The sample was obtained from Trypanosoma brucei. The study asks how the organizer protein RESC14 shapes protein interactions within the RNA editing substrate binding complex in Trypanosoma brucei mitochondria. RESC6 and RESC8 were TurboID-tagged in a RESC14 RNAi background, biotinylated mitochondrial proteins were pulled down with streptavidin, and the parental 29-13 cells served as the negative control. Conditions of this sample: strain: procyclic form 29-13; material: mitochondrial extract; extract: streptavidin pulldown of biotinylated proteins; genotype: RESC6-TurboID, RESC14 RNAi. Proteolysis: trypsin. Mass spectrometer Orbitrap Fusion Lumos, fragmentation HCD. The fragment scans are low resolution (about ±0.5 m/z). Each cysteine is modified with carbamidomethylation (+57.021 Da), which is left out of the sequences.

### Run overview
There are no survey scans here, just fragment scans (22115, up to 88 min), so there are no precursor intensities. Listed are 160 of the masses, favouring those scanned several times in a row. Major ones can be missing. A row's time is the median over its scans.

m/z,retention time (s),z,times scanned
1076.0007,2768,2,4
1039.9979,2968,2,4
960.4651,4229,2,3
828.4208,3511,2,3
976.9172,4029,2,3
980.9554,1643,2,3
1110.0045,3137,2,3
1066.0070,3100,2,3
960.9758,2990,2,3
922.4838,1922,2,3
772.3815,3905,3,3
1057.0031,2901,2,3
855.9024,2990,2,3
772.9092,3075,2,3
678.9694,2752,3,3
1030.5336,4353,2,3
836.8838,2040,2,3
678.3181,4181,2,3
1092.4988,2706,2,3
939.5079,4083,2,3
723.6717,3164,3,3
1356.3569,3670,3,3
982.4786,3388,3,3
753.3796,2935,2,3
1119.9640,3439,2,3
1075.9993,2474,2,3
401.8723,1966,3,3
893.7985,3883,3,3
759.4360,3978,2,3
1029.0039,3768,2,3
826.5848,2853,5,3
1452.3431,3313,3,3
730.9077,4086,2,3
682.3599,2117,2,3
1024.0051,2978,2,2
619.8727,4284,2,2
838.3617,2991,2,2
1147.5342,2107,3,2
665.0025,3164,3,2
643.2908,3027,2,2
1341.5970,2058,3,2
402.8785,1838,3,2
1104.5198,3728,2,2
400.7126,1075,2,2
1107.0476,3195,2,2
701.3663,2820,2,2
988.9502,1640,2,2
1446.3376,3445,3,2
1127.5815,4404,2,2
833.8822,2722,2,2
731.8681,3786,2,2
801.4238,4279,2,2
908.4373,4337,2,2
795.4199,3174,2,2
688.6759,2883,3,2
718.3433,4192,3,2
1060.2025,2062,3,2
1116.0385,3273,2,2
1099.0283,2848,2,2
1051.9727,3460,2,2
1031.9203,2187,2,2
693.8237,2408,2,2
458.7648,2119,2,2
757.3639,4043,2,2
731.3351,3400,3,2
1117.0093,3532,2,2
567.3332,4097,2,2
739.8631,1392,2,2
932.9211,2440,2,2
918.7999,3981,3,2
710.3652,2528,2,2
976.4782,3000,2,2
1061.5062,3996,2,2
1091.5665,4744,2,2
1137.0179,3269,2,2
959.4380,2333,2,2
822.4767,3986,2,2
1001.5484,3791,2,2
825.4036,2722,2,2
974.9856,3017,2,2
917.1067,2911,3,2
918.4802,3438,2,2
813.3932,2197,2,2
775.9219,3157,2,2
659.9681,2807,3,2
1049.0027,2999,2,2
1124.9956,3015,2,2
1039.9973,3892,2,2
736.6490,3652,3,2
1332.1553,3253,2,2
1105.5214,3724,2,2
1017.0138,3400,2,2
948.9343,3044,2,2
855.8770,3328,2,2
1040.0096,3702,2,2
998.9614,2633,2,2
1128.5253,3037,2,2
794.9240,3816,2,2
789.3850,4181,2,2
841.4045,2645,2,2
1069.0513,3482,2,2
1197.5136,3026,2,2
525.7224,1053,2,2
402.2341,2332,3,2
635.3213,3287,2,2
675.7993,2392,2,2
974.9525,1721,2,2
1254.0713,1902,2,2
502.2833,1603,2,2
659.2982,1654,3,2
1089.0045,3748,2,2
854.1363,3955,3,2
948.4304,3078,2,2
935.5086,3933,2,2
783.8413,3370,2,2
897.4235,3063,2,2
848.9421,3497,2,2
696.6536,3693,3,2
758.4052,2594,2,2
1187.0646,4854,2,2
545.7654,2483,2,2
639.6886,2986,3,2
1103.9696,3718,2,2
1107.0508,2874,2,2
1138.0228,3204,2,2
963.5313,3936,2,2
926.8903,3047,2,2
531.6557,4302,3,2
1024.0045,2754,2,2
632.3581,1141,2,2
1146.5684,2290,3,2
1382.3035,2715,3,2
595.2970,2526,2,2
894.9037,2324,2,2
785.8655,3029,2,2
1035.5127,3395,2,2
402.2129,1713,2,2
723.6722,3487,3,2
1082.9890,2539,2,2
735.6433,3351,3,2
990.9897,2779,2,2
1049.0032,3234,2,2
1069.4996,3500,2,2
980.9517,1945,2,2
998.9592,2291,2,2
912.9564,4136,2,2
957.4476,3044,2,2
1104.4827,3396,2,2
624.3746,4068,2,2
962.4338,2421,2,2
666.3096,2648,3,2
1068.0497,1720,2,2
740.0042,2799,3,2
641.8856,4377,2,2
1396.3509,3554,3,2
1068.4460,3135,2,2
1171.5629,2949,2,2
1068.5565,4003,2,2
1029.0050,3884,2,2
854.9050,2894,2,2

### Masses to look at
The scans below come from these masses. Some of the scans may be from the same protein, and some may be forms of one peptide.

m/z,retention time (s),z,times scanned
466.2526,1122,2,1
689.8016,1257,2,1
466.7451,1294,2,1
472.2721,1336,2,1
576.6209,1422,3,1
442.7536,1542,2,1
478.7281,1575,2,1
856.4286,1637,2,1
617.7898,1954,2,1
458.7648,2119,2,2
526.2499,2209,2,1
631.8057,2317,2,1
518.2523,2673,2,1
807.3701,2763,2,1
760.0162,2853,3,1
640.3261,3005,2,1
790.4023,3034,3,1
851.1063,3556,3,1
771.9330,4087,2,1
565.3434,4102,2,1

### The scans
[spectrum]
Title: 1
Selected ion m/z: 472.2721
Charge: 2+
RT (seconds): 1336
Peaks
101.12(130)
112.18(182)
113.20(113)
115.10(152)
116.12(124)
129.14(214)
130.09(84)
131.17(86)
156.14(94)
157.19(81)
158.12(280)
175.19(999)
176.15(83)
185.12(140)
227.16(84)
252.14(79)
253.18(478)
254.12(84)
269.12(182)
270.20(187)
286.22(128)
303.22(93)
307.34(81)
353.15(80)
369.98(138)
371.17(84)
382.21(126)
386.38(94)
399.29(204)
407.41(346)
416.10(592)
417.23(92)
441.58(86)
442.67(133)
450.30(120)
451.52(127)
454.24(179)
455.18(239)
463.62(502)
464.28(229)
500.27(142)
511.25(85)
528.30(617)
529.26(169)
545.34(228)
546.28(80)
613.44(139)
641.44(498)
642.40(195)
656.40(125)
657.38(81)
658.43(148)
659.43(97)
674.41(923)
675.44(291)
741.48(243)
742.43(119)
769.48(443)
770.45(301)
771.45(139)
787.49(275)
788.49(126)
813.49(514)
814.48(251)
Fragment ions: y1 = 175.19, y2 = 303.22, y4 = 545.34, y5 = 674.41, y6 2+ = 416.10, b2 = 270.20, b3 = 399.29, b4 = 528.30, b5 = 641.44, b6 = 769.48, y1-NH3 = 158.12, y2-NH3 = 286.22, y5-H2O = 656.40, y6-NH3 = 813.49, b2-H2O = 252.14, b2-NH3 = 253.18, b3-NH3 = 382.21, precursor-H2O 2+ = 463.62, b4 isotope = 529.26, y4 isotope = 546.28, b5 isotope = 642.40, y5 isotope = 675.44, y6-NH3 isotope = 814.48
Top candidate: IREELQR
Chance of being right: 0.95
Lower-ranked matches: n/a

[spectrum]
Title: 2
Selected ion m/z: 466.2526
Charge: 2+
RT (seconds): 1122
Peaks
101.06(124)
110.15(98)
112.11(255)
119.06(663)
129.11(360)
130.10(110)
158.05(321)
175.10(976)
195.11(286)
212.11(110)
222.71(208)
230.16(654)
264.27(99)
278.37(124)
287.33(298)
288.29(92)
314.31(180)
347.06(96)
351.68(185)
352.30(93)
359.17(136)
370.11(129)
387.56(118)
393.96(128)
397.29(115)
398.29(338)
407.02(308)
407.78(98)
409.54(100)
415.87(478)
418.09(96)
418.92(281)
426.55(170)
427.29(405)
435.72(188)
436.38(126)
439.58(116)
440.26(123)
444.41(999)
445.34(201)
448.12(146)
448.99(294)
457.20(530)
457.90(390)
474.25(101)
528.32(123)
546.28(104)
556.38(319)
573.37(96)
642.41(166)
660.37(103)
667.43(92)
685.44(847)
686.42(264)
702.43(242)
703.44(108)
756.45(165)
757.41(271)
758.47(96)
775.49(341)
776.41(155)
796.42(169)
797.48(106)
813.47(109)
Fragment ions: y1 = 175.10, y6 = 660.37, y7 = 775.49, b7 = 757.41, a1 = 129.11, y5 2+ or b5 2+ = 287.33, b3 or y3 = 359.17, y5 or b5 = 573.37, y6-H2O or a6 = 642.41, precursor-H2O 2+ = 457.20, b7 isotope = 758.47, y7 isotope = 776.41
Top candidate: RDSTLPSR
Chance of being right: 0.70
Lower-ranked matches: n/a

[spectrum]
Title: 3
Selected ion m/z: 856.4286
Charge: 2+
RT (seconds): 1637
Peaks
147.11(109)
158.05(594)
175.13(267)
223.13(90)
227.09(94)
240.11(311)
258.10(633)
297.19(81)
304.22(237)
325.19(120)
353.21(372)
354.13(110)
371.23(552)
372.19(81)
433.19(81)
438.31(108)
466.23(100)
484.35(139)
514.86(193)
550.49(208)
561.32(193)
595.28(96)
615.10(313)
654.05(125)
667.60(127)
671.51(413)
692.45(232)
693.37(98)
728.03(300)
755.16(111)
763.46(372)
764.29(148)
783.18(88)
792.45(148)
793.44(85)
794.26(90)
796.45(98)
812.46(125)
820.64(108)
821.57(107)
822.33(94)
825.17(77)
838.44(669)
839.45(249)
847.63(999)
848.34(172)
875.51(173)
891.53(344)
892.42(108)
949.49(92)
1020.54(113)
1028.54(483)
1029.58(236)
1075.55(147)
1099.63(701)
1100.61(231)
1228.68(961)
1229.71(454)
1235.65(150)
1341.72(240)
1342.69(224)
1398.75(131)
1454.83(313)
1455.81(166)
Fragment ions: y1 = 175.13, y2 = 304.22, y3 = 433.19, y4 = 561.32, y5 = 692.45, y6 = 763.46, y7 = 891.53, y8 = 1028.54, y8 2+ = 514.86, y9 = 1099.63, y9 2+ = 550.49, y10 = 1228.68, y10 2+ = 615.10, y11 = 1341.72, y11 2+ = 671.51, y12 = 1454.83, y12 2+ = 728.03, b2 = 258.10, b3 = 371.23, b4 = 484.35, b8 = 949.49, b9 = 1020.54, b2-H2O = 240.11, b3-H2O = 353.21, precursor-H2O 2+ = 847.63, b3-H2O isotope = 354.13, b3 isotope = 372.19, y5 isotope = 693.37, y6 isotope = 764.29, y7 isotope = 892.42, y8 isotope = 1029.58, y9 isotope = 1100.61, y10 isotope = 1229.71, y11 isotope = 1342.69, y12 isotope = 1455.81
Top candidate: EQLIEAHQAMKEER
Chance of being right: 0.99
Lower-ranked matches: n/a

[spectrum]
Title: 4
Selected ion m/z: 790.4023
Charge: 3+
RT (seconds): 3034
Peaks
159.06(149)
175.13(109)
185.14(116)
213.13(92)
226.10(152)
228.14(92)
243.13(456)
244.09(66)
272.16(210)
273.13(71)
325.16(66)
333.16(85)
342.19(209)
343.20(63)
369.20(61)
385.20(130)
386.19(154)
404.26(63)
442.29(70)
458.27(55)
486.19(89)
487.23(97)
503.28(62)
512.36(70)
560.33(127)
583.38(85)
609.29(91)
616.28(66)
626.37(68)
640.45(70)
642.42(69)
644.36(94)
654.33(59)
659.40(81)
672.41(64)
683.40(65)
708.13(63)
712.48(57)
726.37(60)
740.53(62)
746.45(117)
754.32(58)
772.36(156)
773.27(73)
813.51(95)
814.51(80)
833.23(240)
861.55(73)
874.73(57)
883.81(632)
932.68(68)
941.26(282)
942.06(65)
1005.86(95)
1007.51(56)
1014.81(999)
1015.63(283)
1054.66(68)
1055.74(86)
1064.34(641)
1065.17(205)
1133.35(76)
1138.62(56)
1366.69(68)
Fragment ions: y1 = 175.13, y4 = 512.36, y5 = 583.38, y6 = 712.48, y7 = 813.51, y9 = 1054.66, y14 2+ = 833.23, y15 2+ = 883.81, y16 2+ = 941.26, y17 2+ = 1014.81, y18 2+ = 1064.34, b2 = 243.13, b3 = 342.19, b2-NH3 = 226.10, b3-NH3 = 325.16, y17-H2O 2+ or y17-NH3 2+ = 1005.86
Top candidate: NQVFDTPERVEQLTEATVHR
Chance of being right: 0.99
Lower-ranked matches: n/a

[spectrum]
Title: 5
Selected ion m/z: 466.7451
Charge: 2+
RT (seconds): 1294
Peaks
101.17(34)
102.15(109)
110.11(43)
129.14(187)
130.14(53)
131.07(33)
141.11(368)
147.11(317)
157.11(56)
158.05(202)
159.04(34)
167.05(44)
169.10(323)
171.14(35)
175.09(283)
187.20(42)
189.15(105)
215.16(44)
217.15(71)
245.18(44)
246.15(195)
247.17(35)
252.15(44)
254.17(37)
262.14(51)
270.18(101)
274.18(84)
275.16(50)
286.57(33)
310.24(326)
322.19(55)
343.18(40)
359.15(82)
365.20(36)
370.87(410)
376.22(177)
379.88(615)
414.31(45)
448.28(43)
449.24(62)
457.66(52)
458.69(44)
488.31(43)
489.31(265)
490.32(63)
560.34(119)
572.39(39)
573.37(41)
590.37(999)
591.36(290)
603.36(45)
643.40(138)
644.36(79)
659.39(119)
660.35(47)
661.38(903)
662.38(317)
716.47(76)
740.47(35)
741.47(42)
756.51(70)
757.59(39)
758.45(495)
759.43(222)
Fragment ions: y1 = 175.09, y2 = 246.15, y3 = 359.15, y6 = 560.34, y8 = 716.47, b2 = 217.15, b9 = 758.45, y1-H2O = 157.11, y1-NH3 = 158.05, b9-H2O = 740.47, a2 = 189.15, a6 = 489.31, a8 = 659.39, b9 isotope = 759.43
Top candidate: SEVGGSGLAR
Chance of being right: 0.50
Lower-ranked matches: n/a

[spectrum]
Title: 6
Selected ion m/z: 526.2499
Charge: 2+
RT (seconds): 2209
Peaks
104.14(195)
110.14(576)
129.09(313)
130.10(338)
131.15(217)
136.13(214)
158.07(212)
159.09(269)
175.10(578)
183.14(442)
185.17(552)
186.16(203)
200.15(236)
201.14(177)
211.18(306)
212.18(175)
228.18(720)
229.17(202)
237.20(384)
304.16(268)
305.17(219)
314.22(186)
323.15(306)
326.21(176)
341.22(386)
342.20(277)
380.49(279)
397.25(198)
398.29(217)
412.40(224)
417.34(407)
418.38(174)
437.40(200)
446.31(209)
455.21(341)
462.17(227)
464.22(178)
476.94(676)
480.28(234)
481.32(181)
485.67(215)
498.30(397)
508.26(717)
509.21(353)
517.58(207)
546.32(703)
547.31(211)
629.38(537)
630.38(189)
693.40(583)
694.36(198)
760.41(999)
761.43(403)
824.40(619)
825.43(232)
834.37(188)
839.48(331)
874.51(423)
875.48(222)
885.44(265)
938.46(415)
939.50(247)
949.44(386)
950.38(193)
Fragment ions: y1 = 175.10, y2 = 304.16, y3 = 417.34, y4 = 546.32, y5 = 693.40, y6 = 824.40, y7 = 938.46, b2 = 228.18, b2-NH3 = 211.18, b3-H2O = 341.22, a2 = 200.15, precursor-H2O 2+ = 517.58, Imm-M = 104.14, y4 isotope = 547.31, y5 isotope = 694.36, y6 isotope = 825.43, y7 isotope = 939.50
Top candidate: LNMM[Oxidation]EIER
Chance of being right: 0.99
Lower-ranked matches: n/a

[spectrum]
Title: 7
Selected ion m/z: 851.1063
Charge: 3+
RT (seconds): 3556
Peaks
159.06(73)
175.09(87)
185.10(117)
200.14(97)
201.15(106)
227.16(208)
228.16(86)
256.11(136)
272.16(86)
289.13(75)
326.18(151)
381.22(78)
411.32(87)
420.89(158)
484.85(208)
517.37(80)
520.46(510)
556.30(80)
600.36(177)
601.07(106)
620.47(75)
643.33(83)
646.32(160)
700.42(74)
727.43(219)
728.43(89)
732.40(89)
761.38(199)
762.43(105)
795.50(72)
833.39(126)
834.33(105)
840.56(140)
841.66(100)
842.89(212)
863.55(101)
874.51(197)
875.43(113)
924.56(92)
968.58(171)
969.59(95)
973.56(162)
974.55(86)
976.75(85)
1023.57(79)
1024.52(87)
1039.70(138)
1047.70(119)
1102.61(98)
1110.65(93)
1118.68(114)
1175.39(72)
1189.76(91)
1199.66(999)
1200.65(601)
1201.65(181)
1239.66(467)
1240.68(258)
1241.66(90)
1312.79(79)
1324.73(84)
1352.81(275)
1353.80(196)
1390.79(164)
Fragment ions: y1 = 175.09, y2 = 289.13, y4 = 517.37, y5 = 646.32, y6 = 761.38, y6 2+ = 381.22, y7 = 874.51, y8 = 973.56, y9 = 1102.61, y10 = 1199.66, y10 2+ = 600.36, y11 = 1312.79, b6 = 727.43, b7 = 840.56, b7 2+ = 420.89, b8 = 968.58, b8 2+ = 484.85, b9 = 1039.70, b9 2+ = 520.46, b10 = 1110.65, b11 = 1239.66, b11 2+ = 620.47, b12 = 1352.81, y2-NH3 = 272.16, a2 = 200.14, b6 isotope = 728.43, y6 isotope = 762.43, y7 isotope = 875.43, b8 isotope = 969.59, y8 isotope = 974.55, y10 isotope = 1200.65, b11 isotope = 1240.68, b12 isotope = 1353.80
Top candidate: RAIQEELQAAELPEVLDEEVNR
Chance of being right: 0.99
Lower-ranked matches: n/a

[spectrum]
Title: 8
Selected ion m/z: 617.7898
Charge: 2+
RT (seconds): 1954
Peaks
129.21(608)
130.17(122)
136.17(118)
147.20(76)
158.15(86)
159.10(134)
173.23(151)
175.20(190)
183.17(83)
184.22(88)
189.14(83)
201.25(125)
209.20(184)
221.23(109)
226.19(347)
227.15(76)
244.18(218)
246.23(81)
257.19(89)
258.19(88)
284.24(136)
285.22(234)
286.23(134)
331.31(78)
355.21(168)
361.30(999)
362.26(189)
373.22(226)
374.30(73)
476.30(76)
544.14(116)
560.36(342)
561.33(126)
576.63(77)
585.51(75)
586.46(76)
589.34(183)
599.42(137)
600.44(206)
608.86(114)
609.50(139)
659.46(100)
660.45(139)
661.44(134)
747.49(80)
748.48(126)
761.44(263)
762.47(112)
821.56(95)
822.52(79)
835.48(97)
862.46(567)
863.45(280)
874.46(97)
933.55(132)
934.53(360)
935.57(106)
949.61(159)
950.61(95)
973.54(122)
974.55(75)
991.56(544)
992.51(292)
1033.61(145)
Fragment ions: y1 = 175.20, y2 = 361.30, y3 = 476.30, y4 = 589.34, y6 = 761.44, y7 = 862.46, y8 = 991.56, y9 2+ = 560.36, b2 = 244.18, b3 = 373.22, b8 = 874.46, y1-NH3 = 158.15, y8-H2O = 973.54, b2-H2O = 226.19, b3-H2O = 355.21, precursor-H2O 2+ = 608.86, Imm-W = 159.10, y2 isotope = 362.26, b3 isotope = 374.30, y6 isotope = 762.47, y7 isotope = 863.45, y8 isotope = 992.51
Top candidate: DKETGDIDWR
Chance of being right: 0.99
Lower-ranked matches: n/a

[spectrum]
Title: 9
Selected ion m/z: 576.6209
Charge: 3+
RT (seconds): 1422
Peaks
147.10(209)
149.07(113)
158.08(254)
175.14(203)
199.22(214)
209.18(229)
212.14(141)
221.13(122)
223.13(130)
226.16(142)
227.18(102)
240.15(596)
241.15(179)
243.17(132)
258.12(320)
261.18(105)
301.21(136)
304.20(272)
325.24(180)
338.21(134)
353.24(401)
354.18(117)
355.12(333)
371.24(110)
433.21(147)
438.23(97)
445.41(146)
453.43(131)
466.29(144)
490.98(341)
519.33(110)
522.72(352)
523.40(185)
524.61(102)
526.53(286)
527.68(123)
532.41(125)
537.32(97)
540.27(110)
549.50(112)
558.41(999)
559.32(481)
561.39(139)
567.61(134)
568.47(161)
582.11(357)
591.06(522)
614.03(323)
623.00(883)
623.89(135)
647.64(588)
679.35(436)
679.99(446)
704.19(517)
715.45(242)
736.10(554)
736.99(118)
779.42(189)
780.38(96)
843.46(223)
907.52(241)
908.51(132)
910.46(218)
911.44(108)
Against scan 3, the neutral mass is about 16.00 Da heavier. Shared peaks include scan 3's b2, b3, y1, y2, y3 and y4. Shifted by that mass, divided by the ion's charge: scan 3's y6 to 779.42, y7 to 907.52, y8 2+ to 522.72, y9 2+ to 558.41, y10 2+ to 623.00.
Fragment ions: y1 = 175.14, y2 = 304.20, y3 = 433.21, y4 = 561.39, y6 = 779.42, y7 = 907.52, y8 2+ = 522.72, y9 2+ = 558.41, y10 2+ = 623.00, y11 2+ = 679.35, y12 2+ = 736.10, y12 3+ = 490.98, b2 = 258.12, b3 = 371.24, y1-NH3 = 158.08, b2-H2O = 240.15, b3-H2O = 353.24, b4-H2O or b8-H2O 2+ = 466.29, b3-H2O isotope = 354.18, y6 isotope = 780.38, y7 isotope = 908.51
Top candidate: EQLIEAHQAM[Oxidation]KEER
Chance of being right: 0.99
Lower-ranked matches: n/a

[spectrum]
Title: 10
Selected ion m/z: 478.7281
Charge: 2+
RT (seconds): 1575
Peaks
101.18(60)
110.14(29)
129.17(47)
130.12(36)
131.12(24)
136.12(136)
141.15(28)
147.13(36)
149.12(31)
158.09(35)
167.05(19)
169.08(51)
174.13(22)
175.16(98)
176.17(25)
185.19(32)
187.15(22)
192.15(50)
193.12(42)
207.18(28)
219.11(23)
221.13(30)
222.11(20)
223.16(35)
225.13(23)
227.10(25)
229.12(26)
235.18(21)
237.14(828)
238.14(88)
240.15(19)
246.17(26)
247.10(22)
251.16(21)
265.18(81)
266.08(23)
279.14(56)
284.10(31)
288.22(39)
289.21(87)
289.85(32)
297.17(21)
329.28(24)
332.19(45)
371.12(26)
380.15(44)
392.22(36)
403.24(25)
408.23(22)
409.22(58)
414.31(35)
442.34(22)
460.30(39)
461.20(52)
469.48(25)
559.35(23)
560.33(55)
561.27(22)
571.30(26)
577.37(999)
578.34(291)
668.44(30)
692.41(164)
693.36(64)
Fragment ions: y1 = 175.16, y2 = 246.17, y3 = 409.22, y5 = 577.37, y5 2+ = 289.21, y6 = 692.41, b2 = 265.18, b3 = 380.15, y1-NH3 = 158.09, y3-NH3 = 392.22, y5-NH3 = 560.33, a2 = 237.14, Imm-Y = 136.12, y5-NH3 isotope = 561.27, y5 isotope = 578.34
Top candidate: TYDPAYAR
Chance of being right: 0.99
Lower-ranked matches: n/a

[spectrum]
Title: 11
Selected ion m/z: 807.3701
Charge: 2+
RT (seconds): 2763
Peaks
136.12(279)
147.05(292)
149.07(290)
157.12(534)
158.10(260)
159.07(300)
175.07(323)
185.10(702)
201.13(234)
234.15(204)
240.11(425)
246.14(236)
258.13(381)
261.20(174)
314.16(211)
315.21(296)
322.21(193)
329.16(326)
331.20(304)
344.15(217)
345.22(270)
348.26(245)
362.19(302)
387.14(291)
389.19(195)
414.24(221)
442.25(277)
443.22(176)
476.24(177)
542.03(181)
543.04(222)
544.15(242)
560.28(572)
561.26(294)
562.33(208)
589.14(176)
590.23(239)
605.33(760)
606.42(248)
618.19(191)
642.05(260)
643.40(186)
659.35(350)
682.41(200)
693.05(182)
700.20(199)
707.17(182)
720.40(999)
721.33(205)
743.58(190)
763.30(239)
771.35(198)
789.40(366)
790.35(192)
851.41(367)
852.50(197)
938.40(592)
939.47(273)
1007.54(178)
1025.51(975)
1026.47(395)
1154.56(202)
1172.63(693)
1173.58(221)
Fragment ions: y1 = 147.05, y2 = 234.15, y3 = 362.19, y5 = 605.33, y6 = 720.40, y7 = 851.41, y8 = 938.40, y9 = 1025.51, y10 = 1172.63, b2 = 185.10, b3 = 314.16, b4 = 442.25, b7 = 763.30, y3-NH3 = 345.22, y10-H2O = 1154.56, b6-NH3 = 659.35, a2 = 157.12, a4 = 414.24, Imm-W = 159.07, y5 isotope = 606.42, y6 isotope = 721.33, y7 isotope = 852.50, y8 isotope = 939.47, y9 isotope = 1026.47, y10 isotope = 1173.58
Top candidate: LAEQFSSMN[Deamidated]GWQSK
Chance of being right: 0.98
Lower-ranked matches: n/a

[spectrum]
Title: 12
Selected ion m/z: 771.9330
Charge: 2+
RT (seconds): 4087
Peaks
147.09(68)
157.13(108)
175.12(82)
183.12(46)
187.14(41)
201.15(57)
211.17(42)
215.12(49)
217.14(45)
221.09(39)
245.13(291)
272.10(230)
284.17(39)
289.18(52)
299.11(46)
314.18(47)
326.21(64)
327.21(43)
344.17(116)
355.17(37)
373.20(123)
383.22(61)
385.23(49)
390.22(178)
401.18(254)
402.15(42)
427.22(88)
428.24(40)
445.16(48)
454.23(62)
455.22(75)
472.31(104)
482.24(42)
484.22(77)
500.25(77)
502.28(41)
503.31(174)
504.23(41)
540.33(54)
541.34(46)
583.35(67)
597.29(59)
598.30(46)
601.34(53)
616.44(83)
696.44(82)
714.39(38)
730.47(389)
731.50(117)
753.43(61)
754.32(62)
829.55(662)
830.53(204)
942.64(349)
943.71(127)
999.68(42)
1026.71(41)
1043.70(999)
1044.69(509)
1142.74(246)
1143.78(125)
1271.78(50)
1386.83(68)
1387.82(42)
Fragment ions: y1 = 175.12, y4 = 500.25, y5 = 601.34, y6 = 730.47, y7 = 829.55, y12 = 1386.83, b4 = 484.22, b6 = 714.39, b8 = 942.64, b9 = 1043.70, y1-H2O = 157.13, y5-H2O = 583.35, b6-H2O = 696.44, y6 isotope = 731.50, y7 isotope = 830.53, b8 isotope = 943.71, b9 isotope = 1044.69, y12 isotope = 1387.82
Top candidate: RVIDDN[Deamidated]VETLLVR
Chance of being right: 0.65
Lower-ranked matches: n/a

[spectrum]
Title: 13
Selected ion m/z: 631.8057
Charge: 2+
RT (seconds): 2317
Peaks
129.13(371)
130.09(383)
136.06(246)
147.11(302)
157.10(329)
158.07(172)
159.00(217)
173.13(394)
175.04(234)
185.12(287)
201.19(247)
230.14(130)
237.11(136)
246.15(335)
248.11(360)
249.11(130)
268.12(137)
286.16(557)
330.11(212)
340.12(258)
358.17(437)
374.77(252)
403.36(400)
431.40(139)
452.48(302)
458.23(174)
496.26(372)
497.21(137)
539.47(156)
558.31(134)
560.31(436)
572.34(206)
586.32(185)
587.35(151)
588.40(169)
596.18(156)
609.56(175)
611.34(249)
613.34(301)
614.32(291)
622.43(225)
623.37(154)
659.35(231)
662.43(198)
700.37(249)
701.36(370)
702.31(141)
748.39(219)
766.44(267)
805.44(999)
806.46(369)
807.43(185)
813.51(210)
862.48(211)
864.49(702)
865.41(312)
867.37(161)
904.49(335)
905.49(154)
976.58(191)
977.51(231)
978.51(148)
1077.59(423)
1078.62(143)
Fragment ions: y1 = 175.04, y2 = 246.15, y4 = 458.23, y5 = 572.34, y6 = 701.36, y7 = 864.49, y8 = 977.51, b2 = 173.13, b3 = 286.16, b7 = 805.44, y1-H2O = 157.10, b3-H2O = 268.12, Imm-Y = 136.06, y6 isotope = 702.31, b7 isotope = 806.46, y7 isotope = 865.41, y8 isotope = 978.51
Top candidate: GDLLYENPDAR
Chance of being right: 0.99
Lower-ranked matches: n/a

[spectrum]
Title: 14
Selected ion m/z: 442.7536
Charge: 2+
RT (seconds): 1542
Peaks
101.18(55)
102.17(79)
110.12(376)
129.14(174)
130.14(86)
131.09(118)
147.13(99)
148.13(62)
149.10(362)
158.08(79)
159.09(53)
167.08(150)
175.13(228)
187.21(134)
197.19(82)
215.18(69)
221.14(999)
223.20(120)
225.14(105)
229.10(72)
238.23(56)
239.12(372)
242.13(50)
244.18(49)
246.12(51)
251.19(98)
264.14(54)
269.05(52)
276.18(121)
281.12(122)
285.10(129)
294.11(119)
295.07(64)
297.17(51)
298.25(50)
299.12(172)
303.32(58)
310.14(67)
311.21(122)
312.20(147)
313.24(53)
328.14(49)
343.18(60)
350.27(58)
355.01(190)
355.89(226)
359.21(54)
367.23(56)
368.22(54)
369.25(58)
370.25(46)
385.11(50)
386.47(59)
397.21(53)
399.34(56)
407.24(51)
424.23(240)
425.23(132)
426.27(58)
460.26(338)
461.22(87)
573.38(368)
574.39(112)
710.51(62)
Fragment ions: y2 = 246.12, y3 = 359.21, y4 = 460.26, y5 = 573.38, b3 = 312.20, y2-NH3 = 229.10, b3-H2O = 294.11, b4-H2O = 407.24, a2 = 147.13, a4 = 397.21, b2 or y1 = 175.13, y6 2+ or b7 2+ = 355.89, Imm-H = 110.12, y4 isotope = 461.22, y5 isotope = 574.39
Top candidate: SSHLTLAR
Chance of being right: 0.99
Lower-ranked matches: n/a

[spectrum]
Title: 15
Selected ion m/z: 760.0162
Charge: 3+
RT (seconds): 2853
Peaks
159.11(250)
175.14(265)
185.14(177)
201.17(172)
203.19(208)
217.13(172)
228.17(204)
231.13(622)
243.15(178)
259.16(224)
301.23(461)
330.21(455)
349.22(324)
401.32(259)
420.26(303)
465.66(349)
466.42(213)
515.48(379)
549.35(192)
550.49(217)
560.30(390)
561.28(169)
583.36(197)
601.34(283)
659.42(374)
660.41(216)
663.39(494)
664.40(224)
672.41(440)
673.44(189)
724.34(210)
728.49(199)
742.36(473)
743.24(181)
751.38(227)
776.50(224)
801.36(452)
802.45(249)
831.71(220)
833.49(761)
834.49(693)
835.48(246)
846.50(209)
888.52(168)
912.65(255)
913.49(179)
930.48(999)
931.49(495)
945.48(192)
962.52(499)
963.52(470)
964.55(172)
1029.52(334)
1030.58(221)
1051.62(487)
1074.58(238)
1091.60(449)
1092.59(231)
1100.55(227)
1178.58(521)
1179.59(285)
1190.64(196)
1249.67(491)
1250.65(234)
Fragment ions: y1 = 175.14, y3 = 349.22, y4 = 420.26, y5 = 549.35, y6 = 663.39, y7 = 776.50, y8 = 833.49, y9 = 962.52, y10 = 1091.60, y11 = 1178.58, y12 = 1249.67, b6 = 601.34, b6 2+ = 301.23, b7 = 672.41, b8 = 801.36, b8 2+ = 401.32, b9 = 930.48, b10 = 1029.52, b10 2+ = 515.48, b11 = 1100.55, y9-NH3 = 945.48, y10-NH3 = 1074.58, b6-H2O = 583.36, y6 isotope = 664.40, b7 isotope = 673.44, b8 isotope = 802.45, b9 isotope = 931.49, b10 isotope = 1030.58, y10 isotope = 1092.59, y11 isotope = 1179.59, y12 isotope = 1250.65
Top candidate: HSAFSAAEEVASEEGLNEASSR
Chance of being right: 0.99
Lower-ranked matches: n/a

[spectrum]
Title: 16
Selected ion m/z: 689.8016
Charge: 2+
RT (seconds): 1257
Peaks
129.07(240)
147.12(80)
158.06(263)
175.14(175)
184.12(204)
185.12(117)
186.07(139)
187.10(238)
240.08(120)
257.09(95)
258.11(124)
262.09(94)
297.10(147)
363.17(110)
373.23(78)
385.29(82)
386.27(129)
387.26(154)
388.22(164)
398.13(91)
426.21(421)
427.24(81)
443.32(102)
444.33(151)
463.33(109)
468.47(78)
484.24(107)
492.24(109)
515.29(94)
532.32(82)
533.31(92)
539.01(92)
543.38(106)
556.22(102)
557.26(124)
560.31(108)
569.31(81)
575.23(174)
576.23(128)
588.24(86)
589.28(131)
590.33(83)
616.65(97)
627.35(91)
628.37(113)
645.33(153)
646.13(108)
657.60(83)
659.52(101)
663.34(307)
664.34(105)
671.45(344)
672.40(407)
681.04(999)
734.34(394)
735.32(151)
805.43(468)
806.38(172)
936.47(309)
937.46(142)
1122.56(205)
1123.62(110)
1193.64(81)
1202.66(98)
Fragment ions: y1 = 147.12, y2 = 262.09, y3 = 363.17, y4 = 492.24, y6 = 663.34, y7 = 734.34, y8 = 805.43, y9 = 936.47, y9 2+ = 468.47, y10 2+ = 533.31, y11 = 1122.56, y12 = 1193.64, b2 = 186.07, b3 = 257.09, b5 = 443.32, b7 = 645.33, y1-H2O = 129.07, y5-NH3 = 589.28, b3-NH3 = 240.08, b4-NH3 = 297.10, b5-NH3 = 426.21, b6-H2O = 556.22, b6-NH3 = 557.26, b7-H2O = 627.35, b7-NH3 = 628.37, a2 = 158.06, precursor-H2O 2+ = 681.04, b5-NH3 isotope = 427.24, y6 isotope = 664.34, y7 isotope = 735.32, y8 isotope = 806.38, y9 isotope = 937.46, y11 isotope = 1123.62
Top candidate: QGAGEMAAGNETDK
Chance of being right: 0.99
Lower-ranked matches: n/a

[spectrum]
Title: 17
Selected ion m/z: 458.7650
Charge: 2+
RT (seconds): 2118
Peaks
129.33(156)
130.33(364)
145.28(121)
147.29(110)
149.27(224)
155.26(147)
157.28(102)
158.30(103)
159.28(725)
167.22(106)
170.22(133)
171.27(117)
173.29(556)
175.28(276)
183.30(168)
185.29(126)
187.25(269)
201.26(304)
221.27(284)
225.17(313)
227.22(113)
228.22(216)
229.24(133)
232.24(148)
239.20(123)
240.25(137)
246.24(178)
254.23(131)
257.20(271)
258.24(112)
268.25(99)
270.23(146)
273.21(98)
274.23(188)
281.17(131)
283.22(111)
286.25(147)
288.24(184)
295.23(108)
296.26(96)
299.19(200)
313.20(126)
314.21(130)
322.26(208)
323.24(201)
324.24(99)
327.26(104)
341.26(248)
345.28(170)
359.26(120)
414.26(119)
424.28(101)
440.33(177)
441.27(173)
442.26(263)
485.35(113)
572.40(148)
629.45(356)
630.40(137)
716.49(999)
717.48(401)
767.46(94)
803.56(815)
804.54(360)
Fragment ions: y1 = 175.28, y2 = 232.24, y6 = 629.45, y7 = 716.49, y8 = 803.56, b2 = 201.26, b3 = 288.24, b3-H2O = 270.23, b5-H2O = 440.33, a2 = 173.29, b4-H2O or y3-H2O = 327.26, y3 or b4 = 345.28, y5 or b6 = 572.40, y6 isotope = 630.40, y7 isotope = 717.48, y8 isotope = 804.54
Top candidate: LSSGINLGR
Chance of being right: 0.99
Lower-ranked matches: n/a

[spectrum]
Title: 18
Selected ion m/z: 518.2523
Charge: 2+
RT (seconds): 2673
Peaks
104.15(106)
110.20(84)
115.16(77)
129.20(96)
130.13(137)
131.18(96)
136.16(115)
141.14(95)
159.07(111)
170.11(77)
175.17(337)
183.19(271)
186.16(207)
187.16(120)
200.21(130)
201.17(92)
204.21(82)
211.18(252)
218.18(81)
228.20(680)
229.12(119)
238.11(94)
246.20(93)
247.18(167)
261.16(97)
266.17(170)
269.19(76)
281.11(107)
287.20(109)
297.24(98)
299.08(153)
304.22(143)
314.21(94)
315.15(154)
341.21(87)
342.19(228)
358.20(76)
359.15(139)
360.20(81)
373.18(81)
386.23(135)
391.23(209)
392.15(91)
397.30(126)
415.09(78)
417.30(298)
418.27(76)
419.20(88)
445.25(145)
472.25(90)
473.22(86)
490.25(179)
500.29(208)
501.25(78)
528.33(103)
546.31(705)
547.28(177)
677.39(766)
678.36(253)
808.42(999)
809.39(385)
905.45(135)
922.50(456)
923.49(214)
Relative to scan 6, this peptide measures about 16.00 Da lighter. The peaks in common include that scan's b2, y1, y2, y3 and y4. Shifted by that mass: scan 6's y5 to 677.39, y6 to 808.42, y7 to 922.50.
Fragment ions: y1 = 175.17, y2 = 304.22, y3 = 417.30, y4 = 546.31, y5 = 677.39, y6 = 808.42, y7 = 922.50, b2 = 228.20, b3 = 359.15, b4 = 490.25, y2-NH3 = 287.20, y4-H2O = 528.33, y7-NH3 = 905.45, b2-NH3 = 211.18, b3-H2O = 341.21, b3-NH3 = 342.19, b4-H2O = 472.25, a2 = 200.21, Imm-M = 104.15, y3 isotope = 418.27, y4 isotope = 547.28, y5 isotope = 678.36, y6 isotope = 809.39, y7 isotope = 923.49
Top candidate: LNMMEIER
Chance of being right: 0.99
Lower-ranked matches: n/a

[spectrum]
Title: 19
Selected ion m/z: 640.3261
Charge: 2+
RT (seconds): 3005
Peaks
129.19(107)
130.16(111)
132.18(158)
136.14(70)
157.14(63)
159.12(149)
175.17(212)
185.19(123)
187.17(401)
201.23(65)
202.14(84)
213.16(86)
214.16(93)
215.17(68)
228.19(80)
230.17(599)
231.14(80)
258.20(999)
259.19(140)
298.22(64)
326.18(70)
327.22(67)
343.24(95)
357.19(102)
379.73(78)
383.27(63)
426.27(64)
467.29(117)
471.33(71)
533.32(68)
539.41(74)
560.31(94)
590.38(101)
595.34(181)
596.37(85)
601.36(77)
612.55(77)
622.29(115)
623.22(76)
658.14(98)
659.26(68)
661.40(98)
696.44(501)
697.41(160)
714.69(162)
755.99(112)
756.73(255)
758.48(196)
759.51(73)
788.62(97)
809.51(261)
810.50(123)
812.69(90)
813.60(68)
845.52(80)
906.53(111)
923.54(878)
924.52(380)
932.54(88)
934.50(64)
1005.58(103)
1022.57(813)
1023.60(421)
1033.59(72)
Fragment ions: y1 = 175.17, y3 = 467.29, y4 = 595.34, y5 = 696.44, y6 = 809.51, y7 = 923.54, y8 = 1022.57, b2 = 258.20, b3 = 357.19, b4 = 471.33, y1-H2O = 157.14, y7-NH3 = 906.53, y8-NH3 = 1005.58, a2 = 230.17, Imm-Y = 136.14, Imm-W = 159.12, y4 isotope = 596.37, y5 isotope = 697.41, y6 isotope = 810.50, y7 isotope = 924.52, y8 isotope = 1023.60
Top candidate: AWVNLTQYER
Chance of being right: 0.99
Lower-ranked matches: n/a

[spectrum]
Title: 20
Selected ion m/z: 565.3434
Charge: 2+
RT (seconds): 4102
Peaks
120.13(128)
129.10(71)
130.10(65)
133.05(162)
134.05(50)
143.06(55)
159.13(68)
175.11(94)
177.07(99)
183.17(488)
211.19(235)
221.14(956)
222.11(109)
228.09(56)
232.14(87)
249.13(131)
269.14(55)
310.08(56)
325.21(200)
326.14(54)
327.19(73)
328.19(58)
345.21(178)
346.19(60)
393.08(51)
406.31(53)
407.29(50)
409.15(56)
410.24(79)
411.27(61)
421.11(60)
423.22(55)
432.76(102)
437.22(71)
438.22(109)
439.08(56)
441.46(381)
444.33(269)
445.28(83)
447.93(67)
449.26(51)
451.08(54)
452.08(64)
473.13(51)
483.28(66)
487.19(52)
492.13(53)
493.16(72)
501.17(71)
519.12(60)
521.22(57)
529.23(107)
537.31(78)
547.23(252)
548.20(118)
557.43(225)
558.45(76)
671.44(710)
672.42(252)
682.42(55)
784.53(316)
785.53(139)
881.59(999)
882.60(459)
Fragment ions: y1 = 175.11, y2 = 232.14, y3 = 345.21, y4 = 444.33, y5 = 557.43, y6 = 671.44, y7 = 784.53, y8 = 881.59, y8 2+ = 441.46, b2 = 249.13, b3 = 346.19, b7 = 785.53, y3-H2O = 327.19, a2 = 221.14, Imm-F = 120.13, y4 isotope = 445.28, y5 isotope = 558.45, y6 isotope = 672.42, y8 isotope = 882.60
Top candidate: TFPLNLVLGR
Chance of being right: 0.99
Lower-ranked matches: n/a

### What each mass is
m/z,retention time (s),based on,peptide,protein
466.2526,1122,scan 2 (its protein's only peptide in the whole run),RDSTLPSR (uncertain),"Tb07.15M23.550, if the peptide is right (rests on one peptide)"
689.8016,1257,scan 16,QGAGEMAAGNETDK,Tb07.13M20.220
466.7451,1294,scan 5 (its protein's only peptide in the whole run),SEVGGSGLAR (uncertain),"Tb04.3M17.770, if the peptide is right (rests on one peptide)"
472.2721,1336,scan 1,IREELQR,Uncharacterized protein (Q389N4)
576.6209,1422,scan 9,EQLIEAHQAM[Oxidation]KEER,Tb07.13M20.220
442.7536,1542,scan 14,SSHLTLAR,Uncharacterized protein (Q38DW0)
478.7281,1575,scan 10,TYDPAYAR,Tb07.13M20.220
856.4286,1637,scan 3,EQLIEAHQAMKEER,Tb07.13M20.220
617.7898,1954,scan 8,DKETGDIDWR,Tb07.13M20.220
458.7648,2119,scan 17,LSSGINLGR,Tb07.13M20.220
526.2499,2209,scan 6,LNMM[Oxidation]EIER,Tb07.13M20.220
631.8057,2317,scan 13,GDLLYENPDAR,Uncharacterized protein (Q389N4)
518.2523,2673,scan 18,LNMMEIER,Tb07.13M20.220
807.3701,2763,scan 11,LAEQFSSMN[Deamidated]GWQSK,Tb07.13M20.220
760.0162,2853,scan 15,HSAFSAAEEVASEEGLNEASSR,Uncharacterized protein (Q38DW0)
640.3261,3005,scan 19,AWVNLTQYER,Uncharacterized protein (Q389N4)
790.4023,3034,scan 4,NQVFDTPERVEQLTEATVHR,Uncharacterized protein (Q389N4)
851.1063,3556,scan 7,RAIQEELQAAELPEVLDEEVNR,Tb07.13M20.220
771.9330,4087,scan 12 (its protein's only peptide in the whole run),RVIDDN[Deamidated]VETLLVR (uncertain),"Tb08.30P3.10, if the peptide is right (rests on one peptide)"
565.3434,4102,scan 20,TFPLNLVLGR,Tb07.13M20.220

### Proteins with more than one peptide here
- Scans 1, 4, 13 and 19: 4 peptides of Uncharacterized protein (Tb10.26.1000, Q389N4). These scans cover residues 36-46, 136-145 and 235-261 of its 312 residues.
- Scans 3, 6, 7, 8, 9, 10, 11, 16, 17, 18 and 20: 9 peptides of Trichohyalin (Tb07.13M20.220, Q57YC0). These scans cover residues 10-18, 21-34, 165-186, 192-199, 279-292, 472-489, 494-507 and 550-559 of its 608 residues.
- Scans 14 and 15: 2 peptides of Uncharacterized protein (Tb09.211.1940, Q38DW0). These scans cover residues 74-81 and 128-149 of its 168 residues.